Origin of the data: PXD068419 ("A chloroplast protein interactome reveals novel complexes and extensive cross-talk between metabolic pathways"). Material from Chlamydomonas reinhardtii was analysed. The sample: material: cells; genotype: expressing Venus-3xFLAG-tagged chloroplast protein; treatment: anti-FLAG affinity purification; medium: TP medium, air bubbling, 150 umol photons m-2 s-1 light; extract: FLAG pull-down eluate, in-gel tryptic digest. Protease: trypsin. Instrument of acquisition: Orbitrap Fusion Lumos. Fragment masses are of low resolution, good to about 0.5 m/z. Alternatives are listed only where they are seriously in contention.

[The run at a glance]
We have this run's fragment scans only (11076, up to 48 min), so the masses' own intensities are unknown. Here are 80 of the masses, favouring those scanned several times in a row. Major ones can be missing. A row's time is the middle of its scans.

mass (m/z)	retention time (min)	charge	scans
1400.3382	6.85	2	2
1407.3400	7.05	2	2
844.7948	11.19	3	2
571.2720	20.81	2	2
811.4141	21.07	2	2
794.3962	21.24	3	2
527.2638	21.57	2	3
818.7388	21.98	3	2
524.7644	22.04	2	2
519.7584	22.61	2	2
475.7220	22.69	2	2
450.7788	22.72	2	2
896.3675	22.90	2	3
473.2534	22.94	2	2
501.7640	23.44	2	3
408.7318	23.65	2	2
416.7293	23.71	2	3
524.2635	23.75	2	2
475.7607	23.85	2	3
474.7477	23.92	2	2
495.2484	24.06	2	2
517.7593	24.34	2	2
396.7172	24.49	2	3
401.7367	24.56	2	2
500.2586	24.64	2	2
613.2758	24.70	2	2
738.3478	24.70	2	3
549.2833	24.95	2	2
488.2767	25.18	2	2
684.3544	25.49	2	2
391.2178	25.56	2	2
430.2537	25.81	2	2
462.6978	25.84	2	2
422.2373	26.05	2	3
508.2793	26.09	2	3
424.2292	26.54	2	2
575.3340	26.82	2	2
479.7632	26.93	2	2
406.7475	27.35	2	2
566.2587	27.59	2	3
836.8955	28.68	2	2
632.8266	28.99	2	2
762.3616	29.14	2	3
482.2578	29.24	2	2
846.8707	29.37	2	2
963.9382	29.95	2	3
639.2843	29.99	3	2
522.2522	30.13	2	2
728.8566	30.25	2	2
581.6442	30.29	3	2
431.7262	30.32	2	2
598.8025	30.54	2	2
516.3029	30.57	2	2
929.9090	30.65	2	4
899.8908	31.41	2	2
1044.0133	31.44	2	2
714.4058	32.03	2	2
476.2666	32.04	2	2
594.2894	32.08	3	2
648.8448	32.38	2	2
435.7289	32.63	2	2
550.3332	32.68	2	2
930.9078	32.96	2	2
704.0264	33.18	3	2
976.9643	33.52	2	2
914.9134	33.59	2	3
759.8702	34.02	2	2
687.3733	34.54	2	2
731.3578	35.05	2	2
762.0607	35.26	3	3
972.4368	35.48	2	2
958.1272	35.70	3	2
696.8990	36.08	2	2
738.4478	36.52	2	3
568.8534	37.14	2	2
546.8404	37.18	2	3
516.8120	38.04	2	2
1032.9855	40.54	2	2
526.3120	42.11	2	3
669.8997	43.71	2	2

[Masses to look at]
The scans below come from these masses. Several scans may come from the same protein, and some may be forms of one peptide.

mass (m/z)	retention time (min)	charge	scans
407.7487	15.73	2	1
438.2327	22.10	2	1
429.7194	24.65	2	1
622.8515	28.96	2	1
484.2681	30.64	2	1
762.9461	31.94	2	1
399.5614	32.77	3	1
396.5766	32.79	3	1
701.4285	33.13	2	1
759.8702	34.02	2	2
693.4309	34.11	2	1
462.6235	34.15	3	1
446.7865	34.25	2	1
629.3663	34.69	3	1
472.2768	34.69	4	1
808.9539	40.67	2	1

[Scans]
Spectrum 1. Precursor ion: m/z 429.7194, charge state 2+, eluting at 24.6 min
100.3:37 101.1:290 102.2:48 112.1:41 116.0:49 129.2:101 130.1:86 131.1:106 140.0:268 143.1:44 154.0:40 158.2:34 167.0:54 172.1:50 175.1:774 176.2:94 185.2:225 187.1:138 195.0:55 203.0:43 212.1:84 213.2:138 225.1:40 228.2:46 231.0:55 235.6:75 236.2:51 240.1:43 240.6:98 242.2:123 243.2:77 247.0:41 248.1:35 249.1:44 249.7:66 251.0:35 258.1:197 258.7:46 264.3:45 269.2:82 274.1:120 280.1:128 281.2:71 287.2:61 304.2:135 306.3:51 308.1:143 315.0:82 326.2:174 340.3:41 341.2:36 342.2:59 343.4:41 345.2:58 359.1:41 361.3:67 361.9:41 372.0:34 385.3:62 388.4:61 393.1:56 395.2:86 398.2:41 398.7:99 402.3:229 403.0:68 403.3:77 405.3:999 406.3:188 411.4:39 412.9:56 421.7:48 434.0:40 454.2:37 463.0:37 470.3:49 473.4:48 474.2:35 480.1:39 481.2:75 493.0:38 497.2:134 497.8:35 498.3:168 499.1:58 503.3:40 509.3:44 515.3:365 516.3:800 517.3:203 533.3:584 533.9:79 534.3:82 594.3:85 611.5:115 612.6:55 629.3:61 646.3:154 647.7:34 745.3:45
Peptide matches:
- [-17.0265]-QTLQTER, 99%
Protein: Small ribosomal subunit protein uS2c (rps2, A0A218N8X3)
Explained peaks: y_1 (175.1), y_2 (304.2), y_3 (405.3), y_4 (533.3), y_5 (646.3), b_1 (112.1), b_2 (213.2), b_3 (326.2), b_4 (454.2), y_2-17 (287.2), y_4-17 (516.3), y_5-17 (629.3), b_3-18 (308.1), a_2 (185.2), y_3 13C (406.3), y_4-17 13C (517.3)

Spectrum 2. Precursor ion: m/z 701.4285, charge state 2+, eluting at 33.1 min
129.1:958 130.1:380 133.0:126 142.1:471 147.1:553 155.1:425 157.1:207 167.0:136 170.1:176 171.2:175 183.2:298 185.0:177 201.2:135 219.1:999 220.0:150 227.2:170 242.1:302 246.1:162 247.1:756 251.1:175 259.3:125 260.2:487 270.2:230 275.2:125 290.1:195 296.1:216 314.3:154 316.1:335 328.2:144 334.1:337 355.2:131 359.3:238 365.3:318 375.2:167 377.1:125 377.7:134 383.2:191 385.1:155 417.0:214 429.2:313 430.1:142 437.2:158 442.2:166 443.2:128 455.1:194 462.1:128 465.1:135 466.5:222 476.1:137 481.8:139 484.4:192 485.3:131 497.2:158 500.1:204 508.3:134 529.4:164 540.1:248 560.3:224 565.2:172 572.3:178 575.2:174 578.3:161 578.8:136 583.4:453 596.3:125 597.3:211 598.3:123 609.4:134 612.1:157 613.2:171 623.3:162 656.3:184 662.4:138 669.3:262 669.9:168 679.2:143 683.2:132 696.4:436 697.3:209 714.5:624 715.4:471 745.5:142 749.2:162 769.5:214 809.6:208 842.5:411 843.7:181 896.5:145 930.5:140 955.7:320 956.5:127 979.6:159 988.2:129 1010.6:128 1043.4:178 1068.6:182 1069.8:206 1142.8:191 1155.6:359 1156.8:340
Peptide matches:
- M[+15.9949]VSIIKGQGLVIK, 99%
Protein: Small ribosomal subunit protein uS2c (rps2, A0A218N8X3)
Explained peaks: y_1 (147.1), y_2 (260.2), y_3 (359.3), y_5 (529.4), y_7 (714.5), y_8 (842.5), y_9 (955.7), y_10 (1068.6), y_11 (1155.6), y_11^2 (578.3), b_2 (247.1), b_3 (334.1), b_5 (560.3), b_9 (930.5), y_1-18 (129.1), y_2-18 (242.1), b_3-18 (316.1), b_4-18 (429.2), a_2 (219.1), y_9 13C (956.5)

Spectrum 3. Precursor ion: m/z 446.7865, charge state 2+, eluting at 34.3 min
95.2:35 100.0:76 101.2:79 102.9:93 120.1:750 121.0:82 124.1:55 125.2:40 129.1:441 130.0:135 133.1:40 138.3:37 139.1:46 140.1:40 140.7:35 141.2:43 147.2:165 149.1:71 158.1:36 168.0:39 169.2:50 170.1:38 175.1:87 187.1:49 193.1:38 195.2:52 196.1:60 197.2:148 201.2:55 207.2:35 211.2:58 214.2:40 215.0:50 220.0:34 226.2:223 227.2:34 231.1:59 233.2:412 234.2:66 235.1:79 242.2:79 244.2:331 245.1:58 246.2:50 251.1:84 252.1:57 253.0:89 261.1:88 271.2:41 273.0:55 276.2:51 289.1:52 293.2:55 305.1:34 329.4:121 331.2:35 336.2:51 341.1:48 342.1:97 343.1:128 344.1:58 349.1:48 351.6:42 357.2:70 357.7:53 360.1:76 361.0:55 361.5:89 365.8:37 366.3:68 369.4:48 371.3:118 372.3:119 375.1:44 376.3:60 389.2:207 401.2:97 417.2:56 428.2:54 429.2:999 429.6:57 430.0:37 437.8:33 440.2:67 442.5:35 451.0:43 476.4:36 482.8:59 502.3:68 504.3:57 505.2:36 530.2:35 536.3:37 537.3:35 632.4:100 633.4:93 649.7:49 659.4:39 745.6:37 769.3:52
Peptide matches:
- FIKFLPK, 98%
Protein: Small ribosomal subunit protein uS2c (rps2, A0A218N8X3)
Explained peaks: y_1 (147.2), y_2 (244.2), y_3 (357.2), y_4 (504.3), y_5 (632.4), y_6 (745.6), b_2 (261.1), b_3 (389.2), b_4 (536.3), y_1-18 (129.1), y_2-18 (226.2), b_3-18 (371.3), b_3-17 (372.3), a_2 (233.2)

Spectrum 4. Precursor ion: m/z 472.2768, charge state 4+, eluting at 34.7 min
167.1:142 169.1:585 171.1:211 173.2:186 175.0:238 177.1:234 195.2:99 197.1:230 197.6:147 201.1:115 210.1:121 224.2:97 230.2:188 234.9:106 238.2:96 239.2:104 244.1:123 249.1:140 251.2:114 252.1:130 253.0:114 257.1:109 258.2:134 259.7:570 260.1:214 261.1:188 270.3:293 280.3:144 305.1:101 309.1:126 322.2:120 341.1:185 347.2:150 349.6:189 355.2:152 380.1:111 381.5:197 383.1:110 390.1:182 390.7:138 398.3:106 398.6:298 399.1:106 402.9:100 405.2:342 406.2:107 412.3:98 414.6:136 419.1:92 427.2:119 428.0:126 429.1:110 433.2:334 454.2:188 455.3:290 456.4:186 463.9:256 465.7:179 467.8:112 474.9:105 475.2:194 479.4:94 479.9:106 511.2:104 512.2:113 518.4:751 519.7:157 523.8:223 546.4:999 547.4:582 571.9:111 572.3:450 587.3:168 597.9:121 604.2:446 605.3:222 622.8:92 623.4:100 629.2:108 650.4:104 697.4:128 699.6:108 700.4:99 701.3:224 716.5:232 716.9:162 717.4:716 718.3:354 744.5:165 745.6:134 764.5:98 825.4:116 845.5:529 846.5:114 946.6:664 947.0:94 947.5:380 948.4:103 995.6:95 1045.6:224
Peptide matches:
- LRYLPTPVTKIEQTAR, 99%
Protein: Small ribosomal subunit protein uS2c (rps2, A0A218N8X3)
Explained peaks: y_1 (175.0), y_3 (347.2), y_4 (475.2), y_5 (604.2), y_6 (717.4), y_7 (845.5), y_8 (946.6), y_9 (1045.6), y_10^2 (572.3), b_3 (433.2), b_4 (546.4), b_5^2 (322.2), b_6 (744.5), y_5-17 (587.3), a_3 (405.2), a_4 (518.4), y_5 13C (605.3), y_6 13C (718.3), y_7 13C (846.5)

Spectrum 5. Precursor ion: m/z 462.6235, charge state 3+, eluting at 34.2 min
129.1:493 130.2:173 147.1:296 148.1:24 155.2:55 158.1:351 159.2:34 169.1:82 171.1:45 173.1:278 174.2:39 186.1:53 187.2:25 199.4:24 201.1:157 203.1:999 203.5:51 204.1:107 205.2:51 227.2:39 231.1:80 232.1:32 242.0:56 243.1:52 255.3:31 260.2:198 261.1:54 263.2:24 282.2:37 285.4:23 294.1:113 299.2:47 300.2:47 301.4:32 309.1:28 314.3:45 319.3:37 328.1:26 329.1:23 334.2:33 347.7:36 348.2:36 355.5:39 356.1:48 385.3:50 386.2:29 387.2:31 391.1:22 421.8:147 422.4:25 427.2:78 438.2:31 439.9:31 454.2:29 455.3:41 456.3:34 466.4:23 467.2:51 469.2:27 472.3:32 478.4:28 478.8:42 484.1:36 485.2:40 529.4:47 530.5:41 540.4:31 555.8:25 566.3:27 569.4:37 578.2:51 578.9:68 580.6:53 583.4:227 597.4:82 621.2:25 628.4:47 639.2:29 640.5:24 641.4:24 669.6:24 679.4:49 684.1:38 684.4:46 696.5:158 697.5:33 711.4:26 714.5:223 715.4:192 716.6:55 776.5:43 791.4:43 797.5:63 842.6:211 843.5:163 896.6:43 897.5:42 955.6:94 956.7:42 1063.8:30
Compared with scan 2, the neutral mass is about 15.99 Da lighter. Recurring here: that scan's y_1, y_2, y_5, y_7, y_8 and y_9. Moved by the same mass: scan 2's b_2 to 231.1.
Peptide matches:
- MVSIIKGQGLVIK, 99%
Protein: Small ribosomal subunit protein uS2c (rps2, A0A218N8X3)
Explained peaks: y_1 (147.1), y_2 (260.2), y_4 (472.3), y_5 (529.4), y_7 (714.5), y_8 (842.6), y_8^2 (421.8), y_9 (955.6), b_2 (231.1), y_1-18 (129.1), b_3-18 (300.2), a_2 (203.1), y_9 13C (956.7)

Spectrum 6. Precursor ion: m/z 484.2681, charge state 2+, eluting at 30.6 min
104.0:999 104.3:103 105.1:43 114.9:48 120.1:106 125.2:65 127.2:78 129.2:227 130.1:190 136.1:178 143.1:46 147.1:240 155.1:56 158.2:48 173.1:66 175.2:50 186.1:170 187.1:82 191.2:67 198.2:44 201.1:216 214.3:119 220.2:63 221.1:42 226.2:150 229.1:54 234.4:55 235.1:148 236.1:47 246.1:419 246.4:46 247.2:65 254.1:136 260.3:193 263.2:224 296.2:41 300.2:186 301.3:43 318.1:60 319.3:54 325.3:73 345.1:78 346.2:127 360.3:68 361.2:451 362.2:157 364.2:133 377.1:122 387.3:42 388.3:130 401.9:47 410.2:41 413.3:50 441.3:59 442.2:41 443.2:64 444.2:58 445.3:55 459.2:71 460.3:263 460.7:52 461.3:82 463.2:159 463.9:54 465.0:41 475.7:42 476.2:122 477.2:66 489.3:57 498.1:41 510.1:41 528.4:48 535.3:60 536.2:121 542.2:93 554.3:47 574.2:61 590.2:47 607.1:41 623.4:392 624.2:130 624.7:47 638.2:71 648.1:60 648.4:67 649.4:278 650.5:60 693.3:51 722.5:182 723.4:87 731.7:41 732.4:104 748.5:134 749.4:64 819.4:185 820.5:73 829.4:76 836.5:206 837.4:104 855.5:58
Peptide matches:
- MNVYVTLK, 99%
Protein: Small ribosomal subunit protein uS2c (rps2, A0A218N8X3)
Explained peaks: y_1 (147.1), y_2 (260.3), y_3 (361.2), y_4 (460.3), y_5 (623.4), y_6 (722.5), y_7 (836.5), b_2 (246.1), b_3 (345.1), y_1-18 (129.2), b_2-17 (229.1), imm(Y) (136.1), y_3 13C (362.2), y_5 13C (624.2), y_6 13C (723.4), y_7 13C (837.4)

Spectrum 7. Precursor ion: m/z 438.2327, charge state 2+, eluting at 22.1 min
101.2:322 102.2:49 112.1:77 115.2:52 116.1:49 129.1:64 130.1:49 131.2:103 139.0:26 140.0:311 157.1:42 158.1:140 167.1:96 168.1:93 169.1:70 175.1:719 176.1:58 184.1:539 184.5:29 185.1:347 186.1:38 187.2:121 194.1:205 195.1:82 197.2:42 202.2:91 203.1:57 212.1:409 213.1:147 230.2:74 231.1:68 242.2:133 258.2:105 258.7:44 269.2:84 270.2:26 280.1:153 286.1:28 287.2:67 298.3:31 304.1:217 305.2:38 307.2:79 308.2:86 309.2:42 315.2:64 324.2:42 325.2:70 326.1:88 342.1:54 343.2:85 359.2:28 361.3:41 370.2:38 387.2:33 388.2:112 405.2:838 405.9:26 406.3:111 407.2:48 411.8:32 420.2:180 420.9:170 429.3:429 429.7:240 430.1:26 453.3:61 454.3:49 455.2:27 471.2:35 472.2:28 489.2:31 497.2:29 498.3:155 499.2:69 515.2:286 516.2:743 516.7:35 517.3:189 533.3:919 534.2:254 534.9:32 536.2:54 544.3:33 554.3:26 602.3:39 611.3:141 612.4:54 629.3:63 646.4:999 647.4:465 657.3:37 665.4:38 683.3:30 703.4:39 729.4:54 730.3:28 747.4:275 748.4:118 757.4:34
Compared with scan 1, this peptide measures about 17.03 Da heavier. Shared peaks include that scan's y_1, y_2, y_3, y_4 and y_5. Moved by the same mass: that scan's b_2 to 230.2, b_3 to 343.2, b_4 to 471.2.
Peptide matches:
- QTLQTER, 99%
Protein: Small ribosomal subunit protein uS2c (rps2, A0A218N8X3)
Explained peaks: y_1 (175.1), y_2 (304.1), y_3 (405.2), y_4 (533.3), y_5 (646.4), y_6 (747.4), b_2 (230.2), b_3 (343.2), b_4 (471.2), y_1-18 (157.1), y_1-17 (158.1), y_2-18 (286.1), y_2-17 (287.2), y_3-18 (387.2), y_3-17 (388.2), y_4-18 (515.2), y_5-17 (629.3), y_6-18 (729.4), b_2-18 (212.1), b_3-18 (325.2), b_3-17 (326.1), b_4-18 (453.3), b_5-18 (554.3), a_1 (101.2), a_2 (202.2), precursor-18^2 (429.3), y_4 13C (534.2), y_5 13C (647.4), y_6 13C (748.4)

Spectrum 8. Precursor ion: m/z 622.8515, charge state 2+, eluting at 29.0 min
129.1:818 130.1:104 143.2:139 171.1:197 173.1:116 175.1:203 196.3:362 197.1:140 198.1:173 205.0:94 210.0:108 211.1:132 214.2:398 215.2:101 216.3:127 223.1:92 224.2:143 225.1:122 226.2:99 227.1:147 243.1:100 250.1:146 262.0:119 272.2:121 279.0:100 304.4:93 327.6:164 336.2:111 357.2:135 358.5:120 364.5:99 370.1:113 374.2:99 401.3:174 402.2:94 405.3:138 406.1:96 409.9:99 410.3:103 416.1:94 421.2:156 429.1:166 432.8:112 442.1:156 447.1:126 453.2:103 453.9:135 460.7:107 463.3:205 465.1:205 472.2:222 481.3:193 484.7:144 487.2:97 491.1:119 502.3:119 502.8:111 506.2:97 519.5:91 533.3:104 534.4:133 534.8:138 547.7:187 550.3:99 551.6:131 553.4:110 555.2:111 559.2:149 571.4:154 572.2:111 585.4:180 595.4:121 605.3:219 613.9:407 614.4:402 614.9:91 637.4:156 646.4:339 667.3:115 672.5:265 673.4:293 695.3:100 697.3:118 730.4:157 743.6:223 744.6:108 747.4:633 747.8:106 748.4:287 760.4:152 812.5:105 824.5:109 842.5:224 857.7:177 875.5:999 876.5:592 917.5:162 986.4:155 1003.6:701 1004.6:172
Relative to scan 7, this peptide measures about 369.24 Da heavier. Recurring here: that scan's y_1, y_3, y_4, y_5 and y_6.
Peptide matches:
- QIKQTLQTER, 99%
Protein: Small ribosomal subunit protein uS2c (rps2, A0A218N8X3)
Explained peaks: y_1 (175.1), y_3 (405.3), y_4 (533.3), y_5 (646.4), y_6 (747.4), y_7 (875.5), y_8 (1003.6), y_6-17 (730.4), b_2-18 (224.2), b_4-17 (481.3), a_2 (214.2), precursor-18^2 (613.9), y_7 13C (876.5), y_8 13C (1004.6)

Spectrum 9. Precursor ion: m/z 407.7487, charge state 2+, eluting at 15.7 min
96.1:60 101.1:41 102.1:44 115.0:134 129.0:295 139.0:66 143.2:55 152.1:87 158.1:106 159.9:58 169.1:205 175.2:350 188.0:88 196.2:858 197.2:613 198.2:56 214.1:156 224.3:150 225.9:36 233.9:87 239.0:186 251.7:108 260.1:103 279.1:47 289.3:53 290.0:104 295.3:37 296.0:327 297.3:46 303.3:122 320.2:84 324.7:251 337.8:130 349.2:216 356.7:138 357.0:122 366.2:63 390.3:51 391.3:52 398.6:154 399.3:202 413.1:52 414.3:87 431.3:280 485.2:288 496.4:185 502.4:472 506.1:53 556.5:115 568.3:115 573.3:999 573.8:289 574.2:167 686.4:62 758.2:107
Peptide matches:
- QIAAQKR, 99%
Protein: Small ribosomal subunit protein uS2c (rps2, A0A218N8X3)
Explained peaks: y_1 (175.2), y_2 (303.3), y_3 (431.3), y_4 (502.4), y_4^2 (251.7), y_5 (573.3), y_6 (686.4), y_3-17 (414.3), b_3-18 (295.3), b_4-18 (366.2), a_1 (101.1), a_2 (214.1)

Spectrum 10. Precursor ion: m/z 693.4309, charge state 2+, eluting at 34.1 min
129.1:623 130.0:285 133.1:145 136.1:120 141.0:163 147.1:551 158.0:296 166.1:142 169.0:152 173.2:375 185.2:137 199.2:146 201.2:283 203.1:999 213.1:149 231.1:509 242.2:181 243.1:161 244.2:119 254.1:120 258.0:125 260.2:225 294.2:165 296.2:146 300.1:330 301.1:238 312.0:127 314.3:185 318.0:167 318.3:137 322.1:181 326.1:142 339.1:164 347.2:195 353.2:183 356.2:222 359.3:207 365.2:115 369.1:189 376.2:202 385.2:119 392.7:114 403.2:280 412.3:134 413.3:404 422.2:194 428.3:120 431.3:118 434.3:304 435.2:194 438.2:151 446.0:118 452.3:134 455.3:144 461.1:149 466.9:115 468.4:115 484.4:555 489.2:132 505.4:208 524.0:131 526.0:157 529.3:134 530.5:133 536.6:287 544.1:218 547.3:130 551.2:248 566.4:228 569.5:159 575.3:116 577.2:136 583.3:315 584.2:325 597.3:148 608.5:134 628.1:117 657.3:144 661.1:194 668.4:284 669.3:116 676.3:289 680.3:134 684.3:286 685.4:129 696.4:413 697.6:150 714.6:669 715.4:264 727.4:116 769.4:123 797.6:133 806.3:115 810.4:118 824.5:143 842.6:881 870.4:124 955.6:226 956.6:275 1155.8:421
Same neutral mass as scan 5, at another charge and at about the same time. Recurring here: scan 5's b_2, y_1, y_2, y_5, y_7, y_8 and y_9.
Peptide matches:
- MVSIIKGQGLVIK, 99%
Protein: Small ribosomal subunit protein uS2c (rps2, A0A218N8X3)
Explained peaks: y_1 (147.1), y_2 (260.2), y_3 (359.3), y_5 (529.3), y_7 (714.6), y_8 (842.6), y_9 (955.6), y_11 (1155.8), y_12^2 (628.1), b_2 (231.1), b_3 (318.3), b_4 (431.3), y_1-18 (129.1), y_2-18 (242.2), b_2-18 (213.1), b_3-18 (300.1), b_4-18 (413.3), a_2 (203.1), y_7 13C (715.4)

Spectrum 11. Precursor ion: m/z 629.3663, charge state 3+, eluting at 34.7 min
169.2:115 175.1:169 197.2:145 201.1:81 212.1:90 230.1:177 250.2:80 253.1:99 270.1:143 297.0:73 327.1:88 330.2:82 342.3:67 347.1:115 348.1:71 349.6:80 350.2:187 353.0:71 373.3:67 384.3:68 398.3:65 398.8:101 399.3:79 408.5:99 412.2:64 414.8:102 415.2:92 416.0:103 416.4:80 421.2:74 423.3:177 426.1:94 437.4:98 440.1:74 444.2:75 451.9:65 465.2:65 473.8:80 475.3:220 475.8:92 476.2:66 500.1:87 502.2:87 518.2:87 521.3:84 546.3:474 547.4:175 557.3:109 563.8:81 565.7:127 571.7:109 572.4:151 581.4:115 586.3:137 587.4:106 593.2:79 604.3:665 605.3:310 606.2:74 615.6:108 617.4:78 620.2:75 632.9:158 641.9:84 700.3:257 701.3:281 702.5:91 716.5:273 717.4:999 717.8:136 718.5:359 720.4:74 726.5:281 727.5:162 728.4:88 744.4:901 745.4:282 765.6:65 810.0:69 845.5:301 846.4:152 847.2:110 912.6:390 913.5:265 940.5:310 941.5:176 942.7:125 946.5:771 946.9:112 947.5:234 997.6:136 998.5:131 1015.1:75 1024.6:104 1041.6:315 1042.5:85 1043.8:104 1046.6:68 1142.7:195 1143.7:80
Same neutral mass as scan 4, at another charge and at about the same time. Shared peaks include that scan's b_6, y_1, y_3, y_4, y_5, y_6, y_7 and y_8.
Peptide matches:
- LRYLPTPVTKIEQTAR, 99%
Protein: Small ribosomal subunit protein uS2c (rps2, A0A218N8X3)
Explained peaks: y_1 (175.1), y_3 (347.1), y_4 (475.3), y_5 (604.3), y_6 (717.4), y_7 (845.5), y_7^2 (423.3), y_8 (946.5), y_8^2 (473.8), y_10 (1142.7), b_2 (270.1), b_4 (546.3), b_6 (744.4), b_7^2 (421.2), b_8 (940.5), b_9 (1041.6), b_9^2 (521.3), b_11^2 (641.9), y_3-17 (330.2), y_5-18 (586.3), y_6-17 (700.3), b_2-17 (253.1), b_6-18 (726.5), a_6 (716.5), b_3-18 or y_11^3 (415.2), b_4 13C (547.4), y_5 13C (605.3), b_6 13C (745.4), y_7 13C (846.4), b_8 13C (941.5), b_9 13C (1042.5), y_10 13C (1143.7)

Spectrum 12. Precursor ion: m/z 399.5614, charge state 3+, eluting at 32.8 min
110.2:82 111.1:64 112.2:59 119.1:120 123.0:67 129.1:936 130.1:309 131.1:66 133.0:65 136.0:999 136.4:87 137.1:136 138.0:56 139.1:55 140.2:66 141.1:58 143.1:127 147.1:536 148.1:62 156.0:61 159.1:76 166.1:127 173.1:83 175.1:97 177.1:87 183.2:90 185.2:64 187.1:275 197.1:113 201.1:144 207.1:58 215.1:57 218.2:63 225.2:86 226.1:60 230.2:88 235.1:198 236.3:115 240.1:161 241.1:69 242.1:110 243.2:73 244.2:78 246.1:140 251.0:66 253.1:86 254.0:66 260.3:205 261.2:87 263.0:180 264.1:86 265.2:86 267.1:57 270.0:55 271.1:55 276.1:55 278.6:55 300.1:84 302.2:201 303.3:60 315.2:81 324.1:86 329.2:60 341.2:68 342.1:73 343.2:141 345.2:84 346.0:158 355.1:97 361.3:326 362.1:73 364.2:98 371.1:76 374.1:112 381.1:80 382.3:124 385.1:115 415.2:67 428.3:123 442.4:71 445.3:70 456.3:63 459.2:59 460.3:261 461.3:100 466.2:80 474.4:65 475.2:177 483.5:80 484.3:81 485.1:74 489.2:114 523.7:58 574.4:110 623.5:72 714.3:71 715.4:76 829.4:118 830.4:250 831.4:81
Relative to scan 6, the neutral mass is about 229.14 Da heavier. Shared peaks include that scan's y_1, y_2, y_3, y_4 and y_5. Moved by the same mass: scan 6's b_2 to 475.2 (b_4 here), b_3 to 574.4 (b_5 here).
Peptide matches:
- TKMNVYVTLK, 99%
Protein: Small ribosomal subunit protein uS2c (rps2, A0A218N8X3)
Explained peaks: y_1 (147.1), y_2 (260.3), y_3 (361.3), y_4 (460.3), y_5 (623.5), y_8^2 (484.3), b_2 (230.2), b_4 (475.2), b_5 (574.4), y_1-18 (129.1), y_4-18 (442.4), imm(Y) (136.0), y_3 13C (362.1), y_4 13C (461.3)

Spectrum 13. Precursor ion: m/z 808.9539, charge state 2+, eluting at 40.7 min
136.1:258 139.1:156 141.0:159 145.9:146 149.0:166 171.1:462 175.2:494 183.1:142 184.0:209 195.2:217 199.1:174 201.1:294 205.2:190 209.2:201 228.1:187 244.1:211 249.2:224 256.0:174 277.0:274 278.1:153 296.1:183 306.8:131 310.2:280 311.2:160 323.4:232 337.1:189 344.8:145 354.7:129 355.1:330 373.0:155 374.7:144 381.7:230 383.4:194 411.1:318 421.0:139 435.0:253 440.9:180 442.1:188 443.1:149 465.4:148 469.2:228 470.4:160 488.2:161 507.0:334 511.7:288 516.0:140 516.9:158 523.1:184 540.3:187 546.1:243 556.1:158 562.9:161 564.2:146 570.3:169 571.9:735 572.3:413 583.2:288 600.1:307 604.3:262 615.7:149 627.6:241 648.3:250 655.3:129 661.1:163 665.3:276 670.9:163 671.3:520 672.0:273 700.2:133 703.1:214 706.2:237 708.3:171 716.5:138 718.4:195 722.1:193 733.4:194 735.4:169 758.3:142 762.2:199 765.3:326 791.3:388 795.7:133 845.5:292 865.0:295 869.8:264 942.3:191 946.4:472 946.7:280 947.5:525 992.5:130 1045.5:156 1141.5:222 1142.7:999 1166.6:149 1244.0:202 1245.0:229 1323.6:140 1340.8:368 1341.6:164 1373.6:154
Relative to scan 11, this peptide measures about 269.18 Da lighter. Shared peaks include scan 11's y_1, y_5, y_7, y_8 and y_10. Moved by the same mass: that scan's b_4 to 277.0 (b_2 here), b_8 to 671.3 (b_6 here).
Peptide matches:
- YLPTPVTKIEQTAR, 98%
Protein: Small ribosomal subunit protein uS2c (rps2, A0A218N8X3)
Explained peaks: y_1 (175.2), y_5 (604.3), y_7 (845.5), y_8 (946.4), y_9 (1045.5), y_10 (1142.7), y_12 (1340.8), y_12^2 (670.9), b_2 (277.0), b_5 (572.3), b_6 (671.3), y_2-18 (228.1), a_2 (249.2), y_10^2 or b_10^2 (571.9), y_12 13C (1341.6)

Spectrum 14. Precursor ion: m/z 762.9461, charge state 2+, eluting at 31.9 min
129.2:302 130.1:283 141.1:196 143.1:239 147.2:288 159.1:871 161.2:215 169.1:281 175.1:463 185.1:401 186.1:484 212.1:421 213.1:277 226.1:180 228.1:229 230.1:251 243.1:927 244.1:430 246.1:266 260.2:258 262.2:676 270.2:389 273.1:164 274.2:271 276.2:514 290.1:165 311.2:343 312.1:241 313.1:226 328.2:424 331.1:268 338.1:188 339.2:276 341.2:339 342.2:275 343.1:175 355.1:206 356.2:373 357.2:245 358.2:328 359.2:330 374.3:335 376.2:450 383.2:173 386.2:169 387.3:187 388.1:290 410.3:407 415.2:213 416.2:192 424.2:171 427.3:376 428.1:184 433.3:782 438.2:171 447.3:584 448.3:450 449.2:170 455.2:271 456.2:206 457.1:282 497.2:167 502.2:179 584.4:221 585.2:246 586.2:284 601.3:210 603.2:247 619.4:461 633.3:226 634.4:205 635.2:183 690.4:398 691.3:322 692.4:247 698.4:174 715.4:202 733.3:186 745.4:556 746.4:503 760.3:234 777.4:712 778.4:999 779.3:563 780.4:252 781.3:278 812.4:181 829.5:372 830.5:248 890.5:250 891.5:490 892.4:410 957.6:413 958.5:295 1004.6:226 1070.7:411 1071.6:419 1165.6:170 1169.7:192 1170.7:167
Peptide matches:
- GQGLVIKNNNLNLK, 99%
Protein: Small ribosomal subunit protein uS2c (rps2, A0A218N8X3)
Explained peaks: y_1 (147.2), y_2 (260.2), y_3 (374.3), y_5 (601.3), y_6 (715.4), y_7 (829.5), y_7^2 (415.2), y_8 (957.6), y_9 (1070.7), y_10 (1169.7), b_2 (186.1), b_3 (243.1), b_4 (356.2), b_5 (455.2), y_1-18 (129.2), y_5-17 (584.4), y_6-17 (698.4), y_7-17 (812.4), b_2-17 (169.1), b_3-17 (226.1), b_4-18 (338.1), b_4-17 (339.2), b_5-17 (438.2), y_7 13C (830.5), y_8 13C (958.5), y_10 13C (1170.7)

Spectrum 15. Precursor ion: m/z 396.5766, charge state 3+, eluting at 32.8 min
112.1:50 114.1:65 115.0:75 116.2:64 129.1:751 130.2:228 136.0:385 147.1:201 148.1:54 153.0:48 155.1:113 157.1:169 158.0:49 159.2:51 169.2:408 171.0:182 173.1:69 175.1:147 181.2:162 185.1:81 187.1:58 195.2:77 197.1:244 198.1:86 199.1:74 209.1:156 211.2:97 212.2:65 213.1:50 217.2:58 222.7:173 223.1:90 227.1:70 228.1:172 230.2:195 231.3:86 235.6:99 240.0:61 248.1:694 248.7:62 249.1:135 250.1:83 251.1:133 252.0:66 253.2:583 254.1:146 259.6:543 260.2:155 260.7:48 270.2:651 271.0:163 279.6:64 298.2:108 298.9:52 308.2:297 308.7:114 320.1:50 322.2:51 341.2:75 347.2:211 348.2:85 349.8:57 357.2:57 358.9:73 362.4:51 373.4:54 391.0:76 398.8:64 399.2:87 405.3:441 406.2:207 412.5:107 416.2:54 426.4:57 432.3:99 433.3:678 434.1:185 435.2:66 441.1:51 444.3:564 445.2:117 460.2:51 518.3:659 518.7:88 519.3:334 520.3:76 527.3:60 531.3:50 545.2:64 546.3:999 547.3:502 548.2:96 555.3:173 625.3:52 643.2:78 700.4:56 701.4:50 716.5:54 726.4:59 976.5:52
Compared with scan 11, the neutral mass is about 698.37 Da lighter. The peaks in common include that scan's b_2 and b_4. Moved by the same mass: that scan's y_7 to 147.1 (y_1 here), y_8 to 248.1 (y_2 here), y_10 to 444.3 (y_4 here).
Peptide matches:
- LRYLPTPVTK, 99%
Protein: Small ribosomal subunit protein uS2c (rps2, A0A218N8X3)
Explained peaks: y_1 (147.1), y_2 (248.1), y_3 (347.2), y_4 (444.3), y_4^2 (222.7), b_2 (270.2), b_3 (433.3), b_4 (546.3), y_1-18 (129.1), y_2-18 (230.2), y_4-18 (426.4), y_5-18 (527.3), b_2-17 (253.2), b_3-17 (416.2), b_6-18 (726.4), a_3 (405.3), a_4 (518.3), imm(Y) (136.0), b_3 13C (434.1), y_4 13C (445.2)

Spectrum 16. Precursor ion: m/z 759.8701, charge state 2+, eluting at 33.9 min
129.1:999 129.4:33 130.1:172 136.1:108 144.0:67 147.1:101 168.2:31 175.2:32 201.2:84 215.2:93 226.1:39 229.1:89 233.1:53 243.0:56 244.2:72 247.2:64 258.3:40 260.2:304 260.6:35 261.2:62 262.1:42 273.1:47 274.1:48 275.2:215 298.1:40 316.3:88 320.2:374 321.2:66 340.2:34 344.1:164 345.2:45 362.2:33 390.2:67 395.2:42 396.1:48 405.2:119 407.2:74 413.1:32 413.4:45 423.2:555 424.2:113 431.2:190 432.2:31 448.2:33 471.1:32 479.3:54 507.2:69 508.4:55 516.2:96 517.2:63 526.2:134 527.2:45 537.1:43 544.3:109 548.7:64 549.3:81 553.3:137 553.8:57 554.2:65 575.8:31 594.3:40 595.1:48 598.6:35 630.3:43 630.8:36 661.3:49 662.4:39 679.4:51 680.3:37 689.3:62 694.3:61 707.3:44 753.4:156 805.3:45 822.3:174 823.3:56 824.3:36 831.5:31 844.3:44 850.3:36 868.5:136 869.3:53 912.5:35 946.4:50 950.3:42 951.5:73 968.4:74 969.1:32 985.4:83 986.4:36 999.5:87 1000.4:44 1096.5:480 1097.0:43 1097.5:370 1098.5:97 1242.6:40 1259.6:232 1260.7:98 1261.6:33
Peptide matches:
- MKYPMDSIYDKK, 99%
Protein: Small ribosomal subunit protein uS2c (rps2, A0A218N8X3)
Explained peaks: y_1 (147.1), y_2 (275.2), y_3 (390.2), y_4 (553.3), y_6 (753.4), y_7 (868.5), y_8 (999.5), y_9 (1096.5), y_9^2 (549.3), y_10 (1259.6), y_10^2 (630.3), b_2 (260.2), b_3 (423.2), y_1-18 (129.1), y_2-17 (258.3), y_10-17 (1242.6), b_2-17 (243.0), b_3-18 (405.2), a_3 (395.2), imm(Y) (136.1), b_3 13C (424.2), y_7 13C (869.3), y_8 13C (1000.4), y_10 13C (1260.7)

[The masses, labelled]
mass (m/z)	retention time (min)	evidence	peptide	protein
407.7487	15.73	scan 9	QIAAQKR	rps2
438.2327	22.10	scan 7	QTLQTER	rps2
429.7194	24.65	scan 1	[-17.0265]-QTLQTER	rps2
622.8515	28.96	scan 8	QIKQTLQTER	rps2
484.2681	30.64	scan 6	MNVYVTLK	rps2
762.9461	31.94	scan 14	GQGLVIKNNNLNLK	rps2
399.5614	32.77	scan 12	TKMNVYVTLK	rps2
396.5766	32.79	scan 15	LRYLPTPVTK	rps2
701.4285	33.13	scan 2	M[+15.9949]VSIIKGQGLVIK	rps2
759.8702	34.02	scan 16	MKYPMDSIYDKK	rps2
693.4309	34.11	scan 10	MVSIIKGQGLVIK	rps2
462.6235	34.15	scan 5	MVSIIKGQGLVIK	rps2
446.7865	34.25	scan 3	FIKFLPK	rps2
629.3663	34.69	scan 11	LRYLPTPVTKIEQTAR	rps2
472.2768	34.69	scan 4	LRYLPTPVTKIEQTAR	rps2
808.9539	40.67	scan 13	YLPTPVTKIEQTAR	rps2

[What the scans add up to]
- Scans 1, 2, 3, 4, 5, 6, 7, 8, 9, 10, 11, 12, 13, 14, 15 and 16: 12 peptides of Small ribosomal subunit protein uS2c (rps2, A0A218N8X3). These scans cover residues 628-647, 701-710, 719-728, 740-769 and 780-791 of its 910 residues.